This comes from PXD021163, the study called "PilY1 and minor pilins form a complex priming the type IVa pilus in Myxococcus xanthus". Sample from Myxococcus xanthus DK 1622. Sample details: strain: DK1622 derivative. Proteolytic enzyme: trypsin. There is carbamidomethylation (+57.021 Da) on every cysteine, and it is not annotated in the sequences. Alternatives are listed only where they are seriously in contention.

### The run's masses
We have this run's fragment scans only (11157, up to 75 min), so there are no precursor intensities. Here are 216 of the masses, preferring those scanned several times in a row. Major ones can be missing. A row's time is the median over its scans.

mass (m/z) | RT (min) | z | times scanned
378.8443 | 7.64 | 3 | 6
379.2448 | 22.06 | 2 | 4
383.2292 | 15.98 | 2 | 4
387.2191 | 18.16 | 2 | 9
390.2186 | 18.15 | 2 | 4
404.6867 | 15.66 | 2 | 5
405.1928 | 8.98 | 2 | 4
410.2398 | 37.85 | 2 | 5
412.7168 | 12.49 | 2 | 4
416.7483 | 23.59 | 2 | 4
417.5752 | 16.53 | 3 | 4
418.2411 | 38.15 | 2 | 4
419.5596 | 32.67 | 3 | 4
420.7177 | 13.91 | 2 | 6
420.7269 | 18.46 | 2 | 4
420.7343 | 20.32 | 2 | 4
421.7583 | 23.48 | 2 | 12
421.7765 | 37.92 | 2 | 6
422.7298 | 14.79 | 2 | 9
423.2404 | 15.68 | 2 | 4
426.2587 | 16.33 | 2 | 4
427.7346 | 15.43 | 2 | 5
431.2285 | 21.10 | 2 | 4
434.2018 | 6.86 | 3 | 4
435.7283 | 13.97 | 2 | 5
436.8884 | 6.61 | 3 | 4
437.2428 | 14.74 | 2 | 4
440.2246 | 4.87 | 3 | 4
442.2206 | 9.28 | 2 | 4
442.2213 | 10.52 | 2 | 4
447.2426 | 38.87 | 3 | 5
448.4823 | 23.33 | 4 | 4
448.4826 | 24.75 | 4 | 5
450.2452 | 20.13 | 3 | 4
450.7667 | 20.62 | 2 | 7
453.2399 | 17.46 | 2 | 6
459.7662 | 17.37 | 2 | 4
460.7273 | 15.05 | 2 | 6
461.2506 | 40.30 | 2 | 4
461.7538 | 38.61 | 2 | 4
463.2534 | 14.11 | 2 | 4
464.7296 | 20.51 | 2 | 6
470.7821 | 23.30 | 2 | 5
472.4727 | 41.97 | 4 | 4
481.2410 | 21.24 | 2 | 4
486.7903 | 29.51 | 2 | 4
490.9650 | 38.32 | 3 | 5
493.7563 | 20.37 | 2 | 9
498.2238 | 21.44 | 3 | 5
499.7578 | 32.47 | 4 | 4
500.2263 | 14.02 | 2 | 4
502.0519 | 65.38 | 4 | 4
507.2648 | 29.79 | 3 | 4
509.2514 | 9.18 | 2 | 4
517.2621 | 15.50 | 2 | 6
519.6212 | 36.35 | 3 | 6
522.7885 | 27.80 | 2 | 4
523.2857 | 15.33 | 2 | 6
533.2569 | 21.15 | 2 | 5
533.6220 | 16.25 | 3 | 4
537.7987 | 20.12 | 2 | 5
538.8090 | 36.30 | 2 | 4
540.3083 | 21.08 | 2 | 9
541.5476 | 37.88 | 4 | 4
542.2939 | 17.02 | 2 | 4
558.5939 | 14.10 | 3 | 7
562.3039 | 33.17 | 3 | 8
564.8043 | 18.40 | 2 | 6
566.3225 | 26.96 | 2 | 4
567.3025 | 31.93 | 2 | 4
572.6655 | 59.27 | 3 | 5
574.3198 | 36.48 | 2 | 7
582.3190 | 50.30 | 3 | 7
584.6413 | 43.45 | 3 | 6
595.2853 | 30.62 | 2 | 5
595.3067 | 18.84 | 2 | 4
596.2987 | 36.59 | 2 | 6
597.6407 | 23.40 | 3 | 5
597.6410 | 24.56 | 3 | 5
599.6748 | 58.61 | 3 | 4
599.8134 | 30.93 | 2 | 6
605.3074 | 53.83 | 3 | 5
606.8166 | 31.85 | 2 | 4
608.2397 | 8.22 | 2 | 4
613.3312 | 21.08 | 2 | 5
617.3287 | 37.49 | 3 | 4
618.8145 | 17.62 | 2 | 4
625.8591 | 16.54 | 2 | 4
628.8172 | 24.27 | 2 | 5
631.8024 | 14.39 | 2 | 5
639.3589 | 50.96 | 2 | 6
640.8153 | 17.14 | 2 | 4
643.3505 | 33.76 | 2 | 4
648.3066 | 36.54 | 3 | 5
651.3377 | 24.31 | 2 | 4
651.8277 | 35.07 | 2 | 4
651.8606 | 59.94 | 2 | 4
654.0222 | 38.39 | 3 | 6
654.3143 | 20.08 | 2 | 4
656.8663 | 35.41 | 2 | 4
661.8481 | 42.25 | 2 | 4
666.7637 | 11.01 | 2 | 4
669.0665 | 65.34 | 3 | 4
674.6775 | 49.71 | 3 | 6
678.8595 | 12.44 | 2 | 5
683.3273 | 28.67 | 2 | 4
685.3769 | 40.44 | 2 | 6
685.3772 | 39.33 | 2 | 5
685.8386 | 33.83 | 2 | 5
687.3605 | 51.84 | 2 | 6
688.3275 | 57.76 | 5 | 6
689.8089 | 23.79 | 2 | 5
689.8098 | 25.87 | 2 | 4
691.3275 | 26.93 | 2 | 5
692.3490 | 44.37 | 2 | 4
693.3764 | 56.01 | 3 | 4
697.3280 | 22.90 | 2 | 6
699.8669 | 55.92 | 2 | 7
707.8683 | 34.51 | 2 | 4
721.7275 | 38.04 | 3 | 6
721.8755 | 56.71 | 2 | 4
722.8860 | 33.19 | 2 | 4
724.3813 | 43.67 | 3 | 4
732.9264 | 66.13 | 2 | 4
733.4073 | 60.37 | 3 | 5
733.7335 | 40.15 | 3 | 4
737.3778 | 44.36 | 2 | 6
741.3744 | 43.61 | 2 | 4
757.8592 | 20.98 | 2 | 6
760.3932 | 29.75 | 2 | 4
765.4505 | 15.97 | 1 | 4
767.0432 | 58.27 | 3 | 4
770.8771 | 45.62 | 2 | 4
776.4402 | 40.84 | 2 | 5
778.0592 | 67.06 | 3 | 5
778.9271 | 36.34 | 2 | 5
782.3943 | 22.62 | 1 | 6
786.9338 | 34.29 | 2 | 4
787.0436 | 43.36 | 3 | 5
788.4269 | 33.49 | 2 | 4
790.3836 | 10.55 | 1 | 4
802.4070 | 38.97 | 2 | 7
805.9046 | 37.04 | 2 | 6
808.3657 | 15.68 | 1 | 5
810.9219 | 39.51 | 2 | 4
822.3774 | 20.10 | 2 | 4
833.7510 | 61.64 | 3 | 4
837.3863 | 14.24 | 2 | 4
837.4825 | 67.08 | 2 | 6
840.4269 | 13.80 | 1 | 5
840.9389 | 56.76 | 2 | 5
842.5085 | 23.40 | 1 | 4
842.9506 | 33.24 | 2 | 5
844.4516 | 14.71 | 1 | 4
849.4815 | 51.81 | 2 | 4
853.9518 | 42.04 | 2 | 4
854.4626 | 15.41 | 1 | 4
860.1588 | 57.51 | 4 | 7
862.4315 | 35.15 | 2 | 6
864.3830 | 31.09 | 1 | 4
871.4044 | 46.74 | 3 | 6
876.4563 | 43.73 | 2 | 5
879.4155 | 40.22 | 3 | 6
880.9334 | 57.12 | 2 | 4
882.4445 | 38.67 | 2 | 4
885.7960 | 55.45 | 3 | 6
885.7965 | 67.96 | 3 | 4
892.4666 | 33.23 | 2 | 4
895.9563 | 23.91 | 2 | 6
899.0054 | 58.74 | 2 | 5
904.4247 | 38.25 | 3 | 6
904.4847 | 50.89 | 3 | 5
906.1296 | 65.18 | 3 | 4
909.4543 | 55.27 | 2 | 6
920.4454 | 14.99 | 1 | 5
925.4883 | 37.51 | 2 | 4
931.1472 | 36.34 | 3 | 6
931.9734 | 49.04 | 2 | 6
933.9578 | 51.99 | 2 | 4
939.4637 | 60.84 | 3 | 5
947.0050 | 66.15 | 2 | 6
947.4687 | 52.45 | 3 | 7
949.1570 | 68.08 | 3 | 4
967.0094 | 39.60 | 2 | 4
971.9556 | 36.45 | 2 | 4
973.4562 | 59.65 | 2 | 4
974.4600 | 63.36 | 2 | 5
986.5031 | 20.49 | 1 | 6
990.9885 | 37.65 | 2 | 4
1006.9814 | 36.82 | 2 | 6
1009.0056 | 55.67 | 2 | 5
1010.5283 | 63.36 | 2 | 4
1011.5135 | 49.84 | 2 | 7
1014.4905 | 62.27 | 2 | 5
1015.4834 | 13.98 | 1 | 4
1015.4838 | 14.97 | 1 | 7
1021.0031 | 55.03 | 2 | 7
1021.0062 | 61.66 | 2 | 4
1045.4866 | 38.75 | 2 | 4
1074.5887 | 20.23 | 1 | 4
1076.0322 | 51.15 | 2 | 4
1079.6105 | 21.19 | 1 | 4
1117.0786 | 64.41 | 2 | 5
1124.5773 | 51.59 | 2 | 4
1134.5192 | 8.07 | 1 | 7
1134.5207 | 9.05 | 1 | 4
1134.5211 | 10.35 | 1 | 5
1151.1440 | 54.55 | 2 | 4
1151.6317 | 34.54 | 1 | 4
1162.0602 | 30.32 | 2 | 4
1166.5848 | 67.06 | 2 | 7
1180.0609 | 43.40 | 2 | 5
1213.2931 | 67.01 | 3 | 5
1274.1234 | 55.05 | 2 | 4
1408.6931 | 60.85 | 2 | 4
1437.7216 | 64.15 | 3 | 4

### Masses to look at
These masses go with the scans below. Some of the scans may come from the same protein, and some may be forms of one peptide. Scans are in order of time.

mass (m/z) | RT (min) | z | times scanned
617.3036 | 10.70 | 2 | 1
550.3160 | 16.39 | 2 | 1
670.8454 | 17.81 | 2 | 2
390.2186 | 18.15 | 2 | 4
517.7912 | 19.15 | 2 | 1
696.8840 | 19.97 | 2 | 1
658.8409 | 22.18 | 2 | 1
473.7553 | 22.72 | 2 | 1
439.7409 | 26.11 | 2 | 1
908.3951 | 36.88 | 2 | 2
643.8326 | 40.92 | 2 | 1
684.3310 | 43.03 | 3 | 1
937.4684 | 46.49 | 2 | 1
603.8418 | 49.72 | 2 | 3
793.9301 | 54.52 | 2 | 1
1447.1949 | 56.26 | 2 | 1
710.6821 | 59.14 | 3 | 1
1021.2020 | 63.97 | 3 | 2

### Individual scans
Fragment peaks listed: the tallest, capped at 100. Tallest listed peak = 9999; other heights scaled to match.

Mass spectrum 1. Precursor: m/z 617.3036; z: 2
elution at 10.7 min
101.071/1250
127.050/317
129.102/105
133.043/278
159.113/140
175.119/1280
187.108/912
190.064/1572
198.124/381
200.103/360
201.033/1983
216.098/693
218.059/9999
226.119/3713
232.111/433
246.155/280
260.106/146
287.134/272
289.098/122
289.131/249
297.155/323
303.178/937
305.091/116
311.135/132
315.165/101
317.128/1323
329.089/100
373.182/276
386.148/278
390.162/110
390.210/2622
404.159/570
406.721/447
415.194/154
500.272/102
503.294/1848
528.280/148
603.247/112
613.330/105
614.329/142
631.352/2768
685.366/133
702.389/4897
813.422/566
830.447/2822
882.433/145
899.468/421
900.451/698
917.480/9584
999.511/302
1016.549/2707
Proposed sequence: GCVSQAQISGAR
P(correct): 0.99
Fragment matches:
mz,ion
101.07,immonium Q
133.04,immonium C(cam)
159.11,internal VS-CO
175.12,y1
187.11,internal VS
190.06,a2
200.10,internal QA
216.10,internal SQ
218.06,b2
232.11,internal CV-CO
246.16,y2
260.11,internal CV
287.13,internal SQA
289.13,a3
297.16,internal VSQ-H2O
303.18,y3
315.17,internal VSQ
317.13,b3
373.18,y4-NH3
386.15,b4-H2O
390.21,y4
404.16,b4
406.72,y8-H2O 2+
415.19,internal SQAQ
503.29,y5
614.33,y6-NH3
631.35,y6
685.37,y7-NH3
702.39,y7
813.42,y8-NH3
830.45,y8
899.47,y9-H2O
900.45,y9-NH3
917.48,y9
1016.55,y10

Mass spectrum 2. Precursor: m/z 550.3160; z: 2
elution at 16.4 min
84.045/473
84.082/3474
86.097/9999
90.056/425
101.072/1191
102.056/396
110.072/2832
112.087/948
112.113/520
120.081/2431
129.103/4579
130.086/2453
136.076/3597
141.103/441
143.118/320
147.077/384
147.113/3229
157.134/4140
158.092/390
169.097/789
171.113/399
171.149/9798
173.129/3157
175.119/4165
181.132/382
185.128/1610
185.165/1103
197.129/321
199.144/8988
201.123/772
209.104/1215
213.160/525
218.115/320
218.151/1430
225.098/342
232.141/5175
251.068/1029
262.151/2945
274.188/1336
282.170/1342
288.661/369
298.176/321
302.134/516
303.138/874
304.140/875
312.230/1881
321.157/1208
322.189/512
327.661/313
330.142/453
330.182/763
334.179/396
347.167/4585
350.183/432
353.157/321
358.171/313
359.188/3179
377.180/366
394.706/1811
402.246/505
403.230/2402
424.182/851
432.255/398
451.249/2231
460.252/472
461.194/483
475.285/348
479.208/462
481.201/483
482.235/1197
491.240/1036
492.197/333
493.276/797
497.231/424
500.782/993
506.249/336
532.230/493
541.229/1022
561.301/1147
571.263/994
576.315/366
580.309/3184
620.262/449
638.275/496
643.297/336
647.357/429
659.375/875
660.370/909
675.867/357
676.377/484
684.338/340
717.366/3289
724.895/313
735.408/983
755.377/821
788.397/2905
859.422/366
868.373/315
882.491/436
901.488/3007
Proposed sequence: VVLAHSGAFAK
P(correct): 0.99
Fragment matches:
mz,ion
84.08,immonium K-NH3
86.10,immonium L/I
110.07,immonium H
120.08,immonium F
129.10,y1-H2O
130.09,y1-NH3
147.11,y1
157.13,internal LA-CO
171.15,a2
181.13,b2-H2O
185.13,internal LA
185.17,internal VL-CO
199.14,b2
201.12,y2-NH3
209.10,internal AH
213.16,internal VL
218.15,y2
225.10,internal HS
312.23,b3
322.19,internal LAH
350.18,y7-H2O 2+
353.16,internal AHSG
359.19,y7 2+
394.71,y8 2+
451.25,y9 2+
493.28,y5
500.78,y10 2+
580.31,y6
717.37,y7
735.41,b8
788.40,y8
882.49,b9
901.49,y9

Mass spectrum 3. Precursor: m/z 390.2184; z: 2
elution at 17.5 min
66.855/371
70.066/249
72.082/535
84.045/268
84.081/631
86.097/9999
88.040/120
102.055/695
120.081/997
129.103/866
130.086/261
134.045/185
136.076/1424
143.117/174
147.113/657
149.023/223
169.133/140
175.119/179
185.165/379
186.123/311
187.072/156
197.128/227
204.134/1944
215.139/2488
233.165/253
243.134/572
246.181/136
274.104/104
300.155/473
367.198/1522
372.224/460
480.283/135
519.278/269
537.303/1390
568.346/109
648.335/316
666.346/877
Proposed sequence: LEGLYGK
P(correct): 0.99
Fragment matches:
mz,ion
84.05,immonium E-H2O
84.08,immonium K-NH3
86.10,immonium L/I
102.06,immonium E
129.10,y1-H2O
130.09,y1-NH3
136.08,immonium Y
147.11,y1
186.12,y2-H2O
187.07,internal EG
204.13,y2
215.14,a2
243.13,b2
300.16,b3
367.20,y3
480.28,y4
537.30,y5
648.34,y6-H2O
666.35,y6

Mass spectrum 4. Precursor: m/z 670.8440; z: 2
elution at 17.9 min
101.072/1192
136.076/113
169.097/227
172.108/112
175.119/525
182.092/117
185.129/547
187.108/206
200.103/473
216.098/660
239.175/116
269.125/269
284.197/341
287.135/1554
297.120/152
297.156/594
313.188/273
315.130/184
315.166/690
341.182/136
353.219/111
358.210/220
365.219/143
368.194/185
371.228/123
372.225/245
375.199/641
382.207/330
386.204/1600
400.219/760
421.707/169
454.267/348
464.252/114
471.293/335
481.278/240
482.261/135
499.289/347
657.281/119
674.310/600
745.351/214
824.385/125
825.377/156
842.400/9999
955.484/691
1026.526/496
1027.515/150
Proposed sequence: VSQALPAPSDAER
P(correct): 0.99
Fragment matches:
mz,ion
101.07,immonium Q
169.10,b2-H2O
172.11,internal QA-CO
175.12,y1
185.13,internal AL
187.11,b2
200.10,internal QA
216.10,internal SQ
287.14,y2-NH3
297.16,b3-H2O
313.19,internal QAL
315.17,b3
353.22,internal ALPA
358.21,a4
368.19,b4-H2O
375.20,y3
386.20,b4
400.22,internal SQAL
421.71,y8 2+
471.29,a5
481.28,b5-H2O
482.26,b5-NH3
499.29,b5
657.28,y6-NH3
674.31,y6
745.35,y7
824.39,y8-H2O
825.38,y8-NH3
842.40,y8
955.48,y9
1026.53,y10

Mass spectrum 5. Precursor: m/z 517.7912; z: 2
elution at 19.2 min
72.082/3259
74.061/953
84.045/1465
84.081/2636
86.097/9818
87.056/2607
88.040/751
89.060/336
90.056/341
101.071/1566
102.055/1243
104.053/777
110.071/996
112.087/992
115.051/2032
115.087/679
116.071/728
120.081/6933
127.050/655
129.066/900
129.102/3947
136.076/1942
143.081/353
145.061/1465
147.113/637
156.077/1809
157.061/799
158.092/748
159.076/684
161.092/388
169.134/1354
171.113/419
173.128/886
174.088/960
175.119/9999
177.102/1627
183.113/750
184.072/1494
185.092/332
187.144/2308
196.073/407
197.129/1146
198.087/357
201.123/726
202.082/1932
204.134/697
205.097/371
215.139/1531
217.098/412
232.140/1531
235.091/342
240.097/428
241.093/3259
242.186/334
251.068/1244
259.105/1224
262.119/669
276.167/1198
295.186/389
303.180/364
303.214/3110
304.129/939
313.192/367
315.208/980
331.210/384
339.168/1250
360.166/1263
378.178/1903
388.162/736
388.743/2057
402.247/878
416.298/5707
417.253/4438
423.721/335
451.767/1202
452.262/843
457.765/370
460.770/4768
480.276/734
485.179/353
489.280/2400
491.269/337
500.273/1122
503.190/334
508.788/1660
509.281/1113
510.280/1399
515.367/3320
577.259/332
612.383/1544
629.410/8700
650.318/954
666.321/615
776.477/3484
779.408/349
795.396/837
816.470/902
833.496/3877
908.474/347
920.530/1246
Proposed sequence: GGSGFNVLKR
P(correct): 0.99
Fragment matches:
mz,ion
72.08,immonium V
84.08,immonium K-NH3
86.10,immonium L/I
87.06,a2
112.09,immonium R-NH3
115.05,b2
120.08,immonium F
127.05,internal GS-H2O
145.06,internal GS
158.09,y1-NH3
174.09,a3
175.12,y1
177.10,internal GF-CO
184.07,b3-H2O
202.08,b3
205.10,internal GF
241.09,b4-H2O
242.19,internal LK
259.11,b4
262.12,internal FN
303.21,y2
315.21,y5 2+
388.16,b5-H2O
388.74,y6 2+
416.30,y3
417.25,y7 2+
451.77,y8-H2O 2+
460.77,y8 2+
480.28,y9-H2O 2+
489.28,y9 2+
503.19,b6-NH3
508.79,p-H2O 2+
509.28,p-NH3 2+
515.37,y4
612.38,y5-NH3
629.41,y5
776.48,y6
816.47,y7-NH3
833.50,y7
920.53,y8

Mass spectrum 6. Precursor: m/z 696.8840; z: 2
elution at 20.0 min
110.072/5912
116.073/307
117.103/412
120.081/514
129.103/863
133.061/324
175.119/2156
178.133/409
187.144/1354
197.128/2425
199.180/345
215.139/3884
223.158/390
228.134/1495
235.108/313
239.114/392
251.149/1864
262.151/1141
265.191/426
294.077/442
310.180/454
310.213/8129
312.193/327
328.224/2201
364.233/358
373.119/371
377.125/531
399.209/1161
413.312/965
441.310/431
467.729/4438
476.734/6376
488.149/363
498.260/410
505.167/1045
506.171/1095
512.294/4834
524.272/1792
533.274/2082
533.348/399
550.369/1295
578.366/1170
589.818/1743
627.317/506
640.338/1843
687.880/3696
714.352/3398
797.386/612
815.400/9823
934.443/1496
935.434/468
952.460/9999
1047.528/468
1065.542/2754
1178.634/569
Proposed sequence: LTLLHTSDIHSR
P(correct): 0.99
Fragment matches:
mz,ion
110.07,immonium H
175.12,y1
187.14,a2
197.13,b2-H2O
215.14,b2
239.11,internal HT
251.15,internal LH
262.15,y2
310.21,b3-H2O
328.22,b3
364.23,internal LLH
399.21,y3
413.31,a4
441.31,b4
467.73,y8-H2O 2+
476.73,y8 2+
512.29,y4
524.27,y9-H2O 2+
533.27,y9 2+
550.37,a5
578.37,b5
589.82,y10 2+
627.32,y5
640.34,y11 2+
687.88,p-H2O 2+
714.35,y6
797.39,y7-H2O
815.40,y7
934.44,y8-H2O
935.43,y8-NH3
952.46,y8
1047.53,y9-H2O
1065.54,y9
1178.63,y10

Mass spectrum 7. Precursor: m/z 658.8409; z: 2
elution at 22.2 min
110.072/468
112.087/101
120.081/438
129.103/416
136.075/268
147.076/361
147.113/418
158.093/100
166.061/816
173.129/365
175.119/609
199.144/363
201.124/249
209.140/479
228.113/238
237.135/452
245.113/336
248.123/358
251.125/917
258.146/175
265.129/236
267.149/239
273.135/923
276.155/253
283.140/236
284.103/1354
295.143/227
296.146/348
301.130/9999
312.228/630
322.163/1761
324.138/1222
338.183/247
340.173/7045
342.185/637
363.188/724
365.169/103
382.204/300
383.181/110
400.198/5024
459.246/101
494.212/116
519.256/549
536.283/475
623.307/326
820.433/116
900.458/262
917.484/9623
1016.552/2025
Proposed sequence: YHVPANVPYTR
P(correct): 0.99
Fragment matches:
mz,ion
110.07,immonium H
112.09,immonium R-NH3
136.08,immonium Y
158.09,y1-NH3
175.12,y1
209.14,internal HV-CO
237.14,internal HV
273.14,a2
283.14,internal PAN
301.13,b2
400.20,b3
459.25,y8 2+
519.26,y4-NH3
536.28,y4
820.43,y7
900.46,y8-NH3
917.48,y8
1016.55,y9

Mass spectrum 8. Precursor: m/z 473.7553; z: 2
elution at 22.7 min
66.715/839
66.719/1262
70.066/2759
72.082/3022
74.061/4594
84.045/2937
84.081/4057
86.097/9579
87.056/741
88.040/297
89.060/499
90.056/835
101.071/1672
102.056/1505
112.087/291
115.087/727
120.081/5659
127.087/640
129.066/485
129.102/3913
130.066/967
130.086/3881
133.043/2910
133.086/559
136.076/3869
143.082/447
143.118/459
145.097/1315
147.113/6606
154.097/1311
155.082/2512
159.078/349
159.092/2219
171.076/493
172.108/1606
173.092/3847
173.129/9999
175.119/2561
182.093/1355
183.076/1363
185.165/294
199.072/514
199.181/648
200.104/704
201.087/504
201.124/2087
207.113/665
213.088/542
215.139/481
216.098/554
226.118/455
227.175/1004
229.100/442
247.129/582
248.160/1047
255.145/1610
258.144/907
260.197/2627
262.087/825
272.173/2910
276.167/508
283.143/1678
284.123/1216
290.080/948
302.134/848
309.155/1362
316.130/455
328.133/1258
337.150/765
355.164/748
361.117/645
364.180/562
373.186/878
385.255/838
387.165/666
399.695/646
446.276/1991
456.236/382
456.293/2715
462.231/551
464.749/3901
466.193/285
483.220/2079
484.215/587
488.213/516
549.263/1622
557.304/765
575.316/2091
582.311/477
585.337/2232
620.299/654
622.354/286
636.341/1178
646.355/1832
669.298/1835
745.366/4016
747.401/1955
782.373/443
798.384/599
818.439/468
Proposed sequence: QATAEWIK
P(correct): 0.99
Fragment matches:
mz,ion
74.06,immonium T
84.05,immonium E-H2O
84.08,immonium K-NH3
86.10,immonium L/I
101.07,a1
102.06,immonium E
129.10,y1-H2O
130.09,y1-NH3
147.11,y1
159.09,immonium W
172.11,a2
182.09,b2-H2O
183.08,b2-NH3
200.10,b2
260.20,y2
283.14,b3-H2O
284.12,b3-NH3
302.13,internal TAE
355.16,b4-NH3
387.17,internal AEW
446.28,y3
464.75,p-H2O 2+
483.22,b5-H2O
488.21,internal TAEW
557.30,y4-H2O
575.32,y4
646.36,y5
669.30,b6-H2O
747.40,y6
782.37,b7-H2O
818.44,y7

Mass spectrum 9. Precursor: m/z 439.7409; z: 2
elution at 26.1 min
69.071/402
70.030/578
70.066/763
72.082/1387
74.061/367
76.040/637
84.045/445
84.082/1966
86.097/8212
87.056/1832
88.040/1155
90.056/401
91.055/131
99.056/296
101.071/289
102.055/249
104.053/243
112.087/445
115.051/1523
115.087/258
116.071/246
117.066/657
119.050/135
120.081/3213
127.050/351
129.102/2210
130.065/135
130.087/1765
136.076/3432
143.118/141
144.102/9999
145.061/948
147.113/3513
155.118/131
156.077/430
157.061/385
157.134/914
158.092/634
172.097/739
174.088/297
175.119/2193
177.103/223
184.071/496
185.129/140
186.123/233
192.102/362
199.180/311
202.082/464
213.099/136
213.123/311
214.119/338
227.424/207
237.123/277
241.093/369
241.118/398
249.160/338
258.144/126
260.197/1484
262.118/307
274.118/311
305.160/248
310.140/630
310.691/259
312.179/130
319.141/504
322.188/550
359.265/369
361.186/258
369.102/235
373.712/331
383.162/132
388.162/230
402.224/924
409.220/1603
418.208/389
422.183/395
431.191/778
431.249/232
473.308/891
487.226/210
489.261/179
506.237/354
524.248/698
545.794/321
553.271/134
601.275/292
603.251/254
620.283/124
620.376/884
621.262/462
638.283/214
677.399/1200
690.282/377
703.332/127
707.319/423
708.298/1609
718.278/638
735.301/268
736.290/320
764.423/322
Relative to scan 5, this peptide measures about 156.10 Da lighter. Recurring here: that scan's b2 and b3. Shifted by that mass: that scan's y2 to 147.11 (y1 here), y3 to 260.20 (y2 here), y4 to 359.27 (y3 here), y5 to 473.31 (y4 here), y6 to 620.38 (y5 here).
Proposed sequence: GGSGFNVLK
P(correct): 0.99
Fragment matches:
mz,ion
72.08,immonium V
84.08,immonium K-NH3
86.10,immonium L/I
87.06,a2
115.05,b2
120.08,immonium F
129.10,y1-H2O
130.09,y1-NH3
147.11,y1
174.09,a3
184.07,b3-H2O
202.08,b3
241.09,b4-H2O
260.20,y2
310.69,y5 2+
319.14,internal GFN
359.27,y3
361.19,internal FNV
373.71,y7-H2O 2+
388.16,b5-H2O
402.22,y8-H2O 2+
418.21,internal GFNV
473.31,y4
601.28,b7-H2O
620.38,y5
677.40,y6
764.42,y7

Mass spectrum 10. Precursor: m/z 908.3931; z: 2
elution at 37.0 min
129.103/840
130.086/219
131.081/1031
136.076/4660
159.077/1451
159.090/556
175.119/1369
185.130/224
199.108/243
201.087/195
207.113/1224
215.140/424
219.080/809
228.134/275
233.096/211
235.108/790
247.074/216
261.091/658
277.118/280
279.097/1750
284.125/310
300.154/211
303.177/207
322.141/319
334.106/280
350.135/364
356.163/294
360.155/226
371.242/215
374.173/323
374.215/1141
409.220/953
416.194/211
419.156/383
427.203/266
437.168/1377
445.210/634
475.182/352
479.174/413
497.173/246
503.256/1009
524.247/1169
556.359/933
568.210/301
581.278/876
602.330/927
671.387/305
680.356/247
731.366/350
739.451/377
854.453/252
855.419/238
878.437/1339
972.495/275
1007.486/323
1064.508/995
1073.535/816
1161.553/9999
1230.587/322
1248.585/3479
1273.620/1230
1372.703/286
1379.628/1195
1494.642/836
Proposed sequence: SAYDMSPGEFEVEAQR
P(correct): 0.99
Fragment matches:
mz,ion
131.08,a2
136.08,immonium Y
159.08,b2
175.12,y1
201.09,internal EA
207.11,internal AY-CO
219.08,internal MS
235.11,internal AY
247.07,internal DM
277.12,internal EF
279.10,internal YD
284.13,internal PGE
300.15,internal VEA
303.18,y2
322.14,b3
334.11,internal DMS
350.14,internal AYD
374.22,y3
419.16,b4-H2O
437.17,b4
497.17,internal YDMS
503.26,y4
524.25,y9-NH3 2+
568.21,b5
581.28,y10 2+
602.33,y5
731.37,y6
878.44,y7
1007.49,y8
1064.51,y9
1161.55,y10
1230.59,y11-H2O
1248.59,y11
1379.63,y12
1494.64,y13

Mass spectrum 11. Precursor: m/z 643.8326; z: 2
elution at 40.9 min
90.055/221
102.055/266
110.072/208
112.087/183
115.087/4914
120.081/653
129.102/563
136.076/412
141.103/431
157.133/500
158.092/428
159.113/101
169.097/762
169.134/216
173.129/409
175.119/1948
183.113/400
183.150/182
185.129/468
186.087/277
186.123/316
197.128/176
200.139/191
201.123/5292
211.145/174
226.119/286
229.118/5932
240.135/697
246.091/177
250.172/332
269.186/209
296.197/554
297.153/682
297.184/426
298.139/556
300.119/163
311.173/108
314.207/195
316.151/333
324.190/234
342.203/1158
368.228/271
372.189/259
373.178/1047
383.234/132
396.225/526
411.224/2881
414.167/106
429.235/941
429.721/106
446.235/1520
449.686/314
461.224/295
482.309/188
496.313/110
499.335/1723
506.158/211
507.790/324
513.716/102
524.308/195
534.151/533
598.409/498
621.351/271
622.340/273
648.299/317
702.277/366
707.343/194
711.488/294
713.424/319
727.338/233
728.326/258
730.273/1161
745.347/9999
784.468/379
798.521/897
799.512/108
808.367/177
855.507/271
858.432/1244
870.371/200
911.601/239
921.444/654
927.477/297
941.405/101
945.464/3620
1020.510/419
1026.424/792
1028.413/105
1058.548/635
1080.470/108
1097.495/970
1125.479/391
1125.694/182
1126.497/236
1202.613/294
Proposed sequence: DLLSLPSDAAER
P(correct): 0.99
Fragment matches:
mz,ion
102.06,immonium E
112.09,immonium R-NH3
158.09,y1-NH3
175.12,y1
183.15,internal LP-CO
201.12,a2
211.15,internal LP
229.12,b2
300.12,internal PSD
314.21,a3
324.19,b3-H2O
342.20,b3
373.18,y7 2+
411.22,b4-H2O
429.24,b4
429.72,y8 2+
446.24,y4
524.31,b5-H2O
648.30,y6
727.34,y7-H2O
728.33,y7-NH3
745.35,y7
858.43,y8
945.46,y9
1058.55,y10

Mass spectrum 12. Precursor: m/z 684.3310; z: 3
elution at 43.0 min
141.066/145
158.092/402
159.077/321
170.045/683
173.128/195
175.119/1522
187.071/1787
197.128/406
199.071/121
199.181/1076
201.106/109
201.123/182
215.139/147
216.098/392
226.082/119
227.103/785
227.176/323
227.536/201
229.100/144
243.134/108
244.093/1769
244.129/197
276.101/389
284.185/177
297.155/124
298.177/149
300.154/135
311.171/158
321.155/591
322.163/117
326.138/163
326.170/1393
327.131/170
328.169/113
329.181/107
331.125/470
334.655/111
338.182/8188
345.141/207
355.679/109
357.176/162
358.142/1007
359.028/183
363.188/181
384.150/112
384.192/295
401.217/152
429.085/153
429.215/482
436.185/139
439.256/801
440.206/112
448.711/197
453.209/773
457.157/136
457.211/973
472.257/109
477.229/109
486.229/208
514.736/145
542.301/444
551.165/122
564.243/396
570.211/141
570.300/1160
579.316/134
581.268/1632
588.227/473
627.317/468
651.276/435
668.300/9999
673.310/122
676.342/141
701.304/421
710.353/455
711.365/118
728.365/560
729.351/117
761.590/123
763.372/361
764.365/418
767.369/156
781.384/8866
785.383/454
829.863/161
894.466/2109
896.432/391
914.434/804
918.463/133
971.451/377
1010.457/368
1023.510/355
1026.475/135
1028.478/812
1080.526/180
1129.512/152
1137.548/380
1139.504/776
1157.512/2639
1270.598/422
Proposed sequence: MPEVLGTGEGGEIISQDYR
P(correct): 0.98
Fragment matches:
mz,ion
141.07,internal GT-H2O
158.09,y1-NH3
159.08,internal GT
173.13,internal IS-CO
175.12,y1
187.07,internal GE
199.18,internal II-CO
201.11,a2
201.12,internal IS
215.14,internal EI-CO
216.10,internal SQ
227.10,internal PE
227.18,internal II
229.10,b2
243.13,internal EI
244.09,internal QD
300.15,internal GEI
311.17,internal ISQ-H2O
321.16,y2-NH3
326.14,y5-NH3 2+
326.17,internal PEV
329.18,internal ISQ
331.13,internal SQD
334.66,y5 2+
338.18,y2
345.14,internal GTGE
357.18,internal GGEI
358.14,b3
429.22,a4
436.19,y3-NH3
439.26,internal PEVL
453.21,y3
457.21,b4
542.30,a5
564.24,y4-NH3
570.30,b5
581.27,y4
627.32,b6
651.28,y5-NH3
668.30,y5
710.35,b7-H2O
728.37,b7
763.37,y6-H2O
764.37,y6-NH3
767.37,b8-H2O
781.38,y6
785.38,b8
894.47,y7
914.43,b9
971.45,b10
1010.46,b11-H2O
1023.51,y8
1028.48,b11
1080.53,y9
1129.51,a12
1137.55,y10
1139.50,b12-H2O
1157.51,b12
1270.60,b13

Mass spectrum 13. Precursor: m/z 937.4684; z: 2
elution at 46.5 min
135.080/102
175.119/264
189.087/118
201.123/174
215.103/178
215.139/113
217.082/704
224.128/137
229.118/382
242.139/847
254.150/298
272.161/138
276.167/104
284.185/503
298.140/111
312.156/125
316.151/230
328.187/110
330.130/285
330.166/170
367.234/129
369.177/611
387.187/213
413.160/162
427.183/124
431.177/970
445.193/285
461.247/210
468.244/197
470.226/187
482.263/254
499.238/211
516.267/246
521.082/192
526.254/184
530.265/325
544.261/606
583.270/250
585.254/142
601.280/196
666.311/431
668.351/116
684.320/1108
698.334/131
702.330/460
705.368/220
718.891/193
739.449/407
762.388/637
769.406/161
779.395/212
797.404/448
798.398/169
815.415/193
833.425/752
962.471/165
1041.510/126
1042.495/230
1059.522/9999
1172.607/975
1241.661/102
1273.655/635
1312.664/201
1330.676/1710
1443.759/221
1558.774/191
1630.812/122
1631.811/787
Proposed sequence: TDVDLGTIPEAGPFGGATR
P(correct): 0.99
Fragment matches:
mz,ion
175.12,y1
189.09,a2
201.12,internal DL-CO
215.10,internal DV
215.14,internal TI
217.08,b2
229.12,internal DL
254.15,internal LGT-H2O
272.16,internal LGT
276.17,y2
298.14,b3-H2O
316.15,b3
328.19,internal VDL
330.13,internal DVD
387.19,internal DLGT
431.18,b4
461.25,y5
516.27,a5
526.25,b5-H2O
530.27,y11 2+
544.26,b5
583.27,b6-H2O
601.28,b6
684.32,b7-H2O
702.33,b7
705.37,y7
762.39,y8
797.40,b8-H2O
815.42,b8
833.43,y9
962.47,y10
1041.51,b10
1042.50,y11-NH3
1059.52,y11
1172.61,y12
1273.66,y13
1312.66,y14-H2O
1330.68,y14
1443.76,y15
1558.77,y16

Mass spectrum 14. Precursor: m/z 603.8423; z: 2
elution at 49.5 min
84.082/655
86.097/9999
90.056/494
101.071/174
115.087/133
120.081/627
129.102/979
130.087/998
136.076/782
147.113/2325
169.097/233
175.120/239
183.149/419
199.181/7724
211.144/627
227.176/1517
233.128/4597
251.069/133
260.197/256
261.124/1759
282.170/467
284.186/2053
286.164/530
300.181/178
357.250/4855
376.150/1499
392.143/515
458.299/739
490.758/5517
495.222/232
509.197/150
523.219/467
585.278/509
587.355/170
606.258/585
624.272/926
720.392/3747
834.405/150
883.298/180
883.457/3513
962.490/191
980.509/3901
Proposed sequence: LIPYDFTPLK
P(correct): 0.99
Fragment matches:
mz,ion
84.08,immonium K-NH3
86.10,immonium L/I
120.08,immonium F
129.10,y1-H2O
130.09,y1-NH3
136.08,immonium Y
147.11,y1
183.15,internal IP-CO
199.18,a2
211.14,internal IP
227.18,b2
233.13,internal PY-CO
260.20,y2
261.12,internal PY
357.25,y3
376.15,internal PYD
458.30,y4
490.76,y8 2+
523.22,internal PYDF
587.36,y5-H2O
720.39,y6
883.46,y7
962.49,y8-H2O
980.51,y8

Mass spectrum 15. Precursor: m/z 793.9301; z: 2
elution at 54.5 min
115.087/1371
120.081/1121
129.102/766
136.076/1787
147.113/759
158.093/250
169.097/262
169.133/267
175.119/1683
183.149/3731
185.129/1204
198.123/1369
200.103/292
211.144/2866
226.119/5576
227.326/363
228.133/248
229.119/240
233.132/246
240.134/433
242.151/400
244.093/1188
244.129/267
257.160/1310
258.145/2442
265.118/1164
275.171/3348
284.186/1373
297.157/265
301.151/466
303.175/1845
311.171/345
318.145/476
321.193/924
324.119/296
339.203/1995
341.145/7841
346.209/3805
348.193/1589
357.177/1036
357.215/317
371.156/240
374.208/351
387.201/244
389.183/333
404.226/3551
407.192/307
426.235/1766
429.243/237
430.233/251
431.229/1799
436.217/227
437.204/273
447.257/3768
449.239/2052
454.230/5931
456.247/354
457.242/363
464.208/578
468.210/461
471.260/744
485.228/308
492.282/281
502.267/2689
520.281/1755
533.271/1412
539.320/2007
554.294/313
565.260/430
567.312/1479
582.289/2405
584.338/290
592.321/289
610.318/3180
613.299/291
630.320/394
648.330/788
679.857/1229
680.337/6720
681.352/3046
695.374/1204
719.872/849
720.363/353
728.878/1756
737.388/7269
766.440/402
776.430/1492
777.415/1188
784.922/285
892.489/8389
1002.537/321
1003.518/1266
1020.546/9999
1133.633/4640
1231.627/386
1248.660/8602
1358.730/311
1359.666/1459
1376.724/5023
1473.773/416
Proposed sequence: LPQDLQVIFETGAR
P(correct): 0.99
Fragment matches:
mz,ion
120.08,immonium F
158.09,y1-NH3
175.12,y1
183.15,a2
198.12,internal PQ-CO
211.14,b2
226.12,internal PQ
228.13,internal QV
229.12,internal DL
242.15,internal LQ
244.09,internal QD
303.18,y3
321.19,b3-H2O
339.20,b3
341.15,internal PQD
357.18,internal QDL
387.20,y4-NH3
404.23,y4
426.24,a4
436.22,b4-H2O
437.20,b4-NH3
454.23,b4
456.25,internal DLQV
502.27,y9-NH3 2+
533.27,y5
539.32,a5
567.31,b5
582.29,internal PQDLQ
679.86,y12-H2O 2+
680.34,y6
695.37,b6
728.88,y13-NH3 2+
737.39,y13 2+
776.43,b7-H2O
777.42,b7-NH3
784.92,p-H2O 2+
892.49,y8
1002.54,y9-H2O
1003.52,y9-NH3
1020.55,y9
1133.63,y10
1231.63,y11-NH3
1248.66,y11
1376.72,y12
1473.77,y13

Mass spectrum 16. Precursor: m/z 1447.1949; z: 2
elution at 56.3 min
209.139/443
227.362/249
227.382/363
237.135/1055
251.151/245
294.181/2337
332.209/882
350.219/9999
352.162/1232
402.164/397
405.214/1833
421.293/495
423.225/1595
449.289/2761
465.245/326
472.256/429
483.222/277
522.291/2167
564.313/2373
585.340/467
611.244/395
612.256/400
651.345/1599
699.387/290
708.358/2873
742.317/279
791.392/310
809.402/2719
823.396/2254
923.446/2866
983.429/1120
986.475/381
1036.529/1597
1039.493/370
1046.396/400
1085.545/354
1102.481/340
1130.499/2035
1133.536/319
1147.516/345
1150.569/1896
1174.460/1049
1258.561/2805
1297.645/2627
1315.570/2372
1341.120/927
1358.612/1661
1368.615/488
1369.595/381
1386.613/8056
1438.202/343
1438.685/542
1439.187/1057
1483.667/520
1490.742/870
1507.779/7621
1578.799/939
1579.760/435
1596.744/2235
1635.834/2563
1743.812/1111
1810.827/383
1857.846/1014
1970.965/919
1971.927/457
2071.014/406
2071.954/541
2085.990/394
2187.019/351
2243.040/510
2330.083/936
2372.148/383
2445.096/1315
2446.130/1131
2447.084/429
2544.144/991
Proposed sequence: VLHVDSGDCFQGAPIFNLNTGEVEFK
P(correct): 0.99
Fragment matches:
mz,ion
209.14,internal HV-CO
237.14,internal HV
251.15,internal LH
294.18,y2
332.21,b3-H2O
350.22,b3
352.16,internal HVD
402.16,internal NTGE
405.21,y3-H2O
421.29,a4
423.23,y3
449.29,b4
465.25,internal LHVD
472.26,internal PIFN
522.29,y4
564.31,b5
585.34,internal PIFNL
651.35,b6
699.39,internal PIFNLN
708.36,b7
791.39,y7-H2O
809.40,y7
823.40,b8
923.45,y8
983.43,b9
1036.53,y9
1130.50,b10
1133.54,y10-NH3
1150.57,y10
1258.56,b11
1297.65,y11
1315.57,b12
1341.12,y24 2+
1358.61,a13
1368.62,b13-H2O
1369.60,b13-NH3
1386.61,b13
1438.20,p-H2O 2+
1438.69,p-NH3 2+
1439.19,p-NH3 2+ iso1
1483.67,b14
1490.74,y13-NH3
1507.78,y13
1578.80,y14
1596.74,b15
1635.83,y15
1743.81,b16
1857.85,b17
1970.97,b18
2071.01,y18
2243.04,b21
2330.08,y21
2445.10,y22
2544.14,y23

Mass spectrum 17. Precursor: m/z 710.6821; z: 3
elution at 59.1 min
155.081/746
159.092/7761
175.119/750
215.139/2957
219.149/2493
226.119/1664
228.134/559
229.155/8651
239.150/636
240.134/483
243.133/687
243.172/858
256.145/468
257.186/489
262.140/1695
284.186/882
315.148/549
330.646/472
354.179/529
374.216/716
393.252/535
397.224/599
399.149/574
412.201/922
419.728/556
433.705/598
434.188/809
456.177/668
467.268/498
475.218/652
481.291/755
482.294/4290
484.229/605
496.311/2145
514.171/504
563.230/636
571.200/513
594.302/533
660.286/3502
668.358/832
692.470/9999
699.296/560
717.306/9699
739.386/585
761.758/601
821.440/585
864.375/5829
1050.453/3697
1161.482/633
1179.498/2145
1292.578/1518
Proposed sequence: QKAPWQVLEWFGPEGDDK
P(correct): 0.99
Fragment matches:
mz,ion
155.08,internal GP
159.09,immonium W
215.14,internal LE-CO
228.13,internal QV
239.15,b2-H2O
240.13,b2-NH3
243.13,internal LE
262.14,y2
330.65,y6 2+
399.15,internal PEGD
412.20,internal PWQ
419.73,b7 2+
434.19,y4
467.27,b8-H2O 2+
563.23,y5
594.30,b5-NH3
660.29,y6
699.30,y7-H2O
717.31,y7
739.39,b6
864.38,y8
1050.45,y9
1161.48,y10-H2O
1179.50,y10
1292.58,y11

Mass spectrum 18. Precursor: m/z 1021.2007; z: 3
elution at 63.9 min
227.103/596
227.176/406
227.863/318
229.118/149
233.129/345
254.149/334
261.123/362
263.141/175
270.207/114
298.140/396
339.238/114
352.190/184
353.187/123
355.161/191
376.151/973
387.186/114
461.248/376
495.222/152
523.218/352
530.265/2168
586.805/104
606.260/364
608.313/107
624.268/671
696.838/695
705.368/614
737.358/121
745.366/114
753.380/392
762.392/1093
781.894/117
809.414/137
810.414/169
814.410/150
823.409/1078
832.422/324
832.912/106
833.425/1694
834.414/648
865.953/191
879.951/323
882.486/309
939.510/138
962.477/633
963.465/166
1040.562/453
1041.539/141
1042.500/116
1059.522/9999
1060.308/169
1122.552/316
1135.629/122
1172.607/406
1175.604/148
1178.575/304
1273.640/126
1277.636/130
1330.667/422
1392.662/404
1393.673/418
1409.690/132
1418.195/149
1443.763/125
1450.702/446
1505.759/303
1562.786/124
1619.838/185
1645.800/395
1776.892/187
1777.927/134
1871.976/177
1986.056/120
Relative to scan 13, this peptide measures about 1187.66 Da heavier. Shared peaks include scan 13's y9, y10, y11, y11 2+, y12, y13, y14 and y15.
Proposed sequence: LIPYDFTPLKTDVDLGTIPEAGPFGGATR
P(correct): 0.90
Fragment matches:
mz,ion
227.10,internal PE
227.18,b2
229.12,internal DL
233.13,internal PY-CO
261.12,internal PY
298.14,internal PEA
339.24,internal PLK
353.19,y7 2+
355.16,internal PEAG
376.15,internal PYD
387.19,internal DLGT
461.25,y5
523.22,internal PYDF
530.27,y11 2+
586.81,y12 2+
608.31,y6
624.27,internal PYDFT
705.37,y7
745.37,y8-NH3
762.39,y8
832.42,b7-H2O
833.43,y9
962.48,y10
1042.50,y11-NH3
1059.52,y11
1172.61,y12
1273.64,y13
1330.67,y14
1409.69,y27-NH3 2+
1418.20,y27 2+
1443.76,y15
1871.98,b17-H2O
1986.06,b18-NH3

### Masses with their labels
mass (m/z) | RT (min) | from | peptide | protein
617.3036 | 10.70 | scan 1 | GCVSQAQISGAR | 5'-nucleotidase family protein (Q1D8Z3)
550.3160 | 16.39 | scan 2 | VVLAHSGAFAK | 5'-nucleotidase family protein (Q1D8Z3)
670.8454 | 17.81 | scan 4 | VSQALPAPSDAER | Peptidyl-dipeptidase A (Q1D6F2)
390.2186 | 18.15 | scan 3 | LEGLYGK | Peptidyl-dipeptidase A (Q1D6F2)
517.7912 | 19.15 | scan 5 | GGSGFNVLKR | 5'-nucleotidase family protein (Q1D8Z3)
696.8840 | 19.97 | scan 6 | LTLLHTSDIHSR | 5'-nucleotidase family protein (Q1D8Z3)
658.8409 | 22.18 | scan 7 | YHVPANVPYTR | Peptidyl-dipeptidase A (Q1D6F2)
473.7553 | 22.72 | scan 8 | QATAEWIK | Peptidyl-dipeptidase A (Q1D6F2)
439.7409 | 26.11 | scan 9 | GGSGFNVLK | 5'-nucleotidase family protein (Q1D8Z3)
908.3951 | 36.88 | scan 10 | SAYDMSPGEFEVEAQR | Peptidyl-dipeptidase A (Q1D6F2)
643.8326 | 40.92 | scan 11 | DLLSLPSDAAER | 5'-nucleotidase family protein (Q1D8Z3)
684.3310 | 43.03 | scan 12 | MPEVLGTGEGGEIISQDYR | 5'-nucleotidase family protein (Q1D8Z3)
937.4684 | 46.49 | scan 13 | TDVDLGTIPEAGPFGGATR | 5'-nucleotidase family protein (Q1D8Z3)
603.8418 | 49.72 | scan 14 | LIPYDFTPLK | 5'-nucleotidase family protein (Q1D8Z3)
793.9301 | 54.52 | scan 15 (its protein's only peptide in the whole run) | LPQDLQVIFETGAR | DUF423 domain-containing protein (Q1D9S6) (rests on one peptide)
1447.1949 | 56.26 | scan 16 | VLHVDSGDCFQGAPIFNLNTGEVEFK | 5'-nucleotidase family protein (Q1D8Z3)
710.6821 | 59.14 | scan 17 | QKAPWQVLEWFGPEGDDK | 5'-nucleotidase family protein (Q1D8Z3)
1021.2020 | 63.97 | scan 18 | LIPYDFTPLKTDVDLGTIPEAGPFGGATR | 5'-nucleotidase family protein (Q1D8Z3)

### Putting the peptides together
- Scans 1, 2, 5, 6, 9, 11, 12, 13, 14, 16, 17 and 18: 12 peptides of 5'-nucleotidase family protein (MXAN_2661, Q1D8Z3). These scans cover residues 35-75, 90-115, 266-283, 322-332, 343-361, 527-538, 622-631 and 711-722 of its 794 residues.
- Scans 3, 4, 7, 8 and 10: 5 peptides of Peptidyl-dipeptidase A (MXAN_3581, Q1D6F2). These scans cover residues 71-78, 129-141, 152-158, 232-247 and 522-532 of its 624 residues.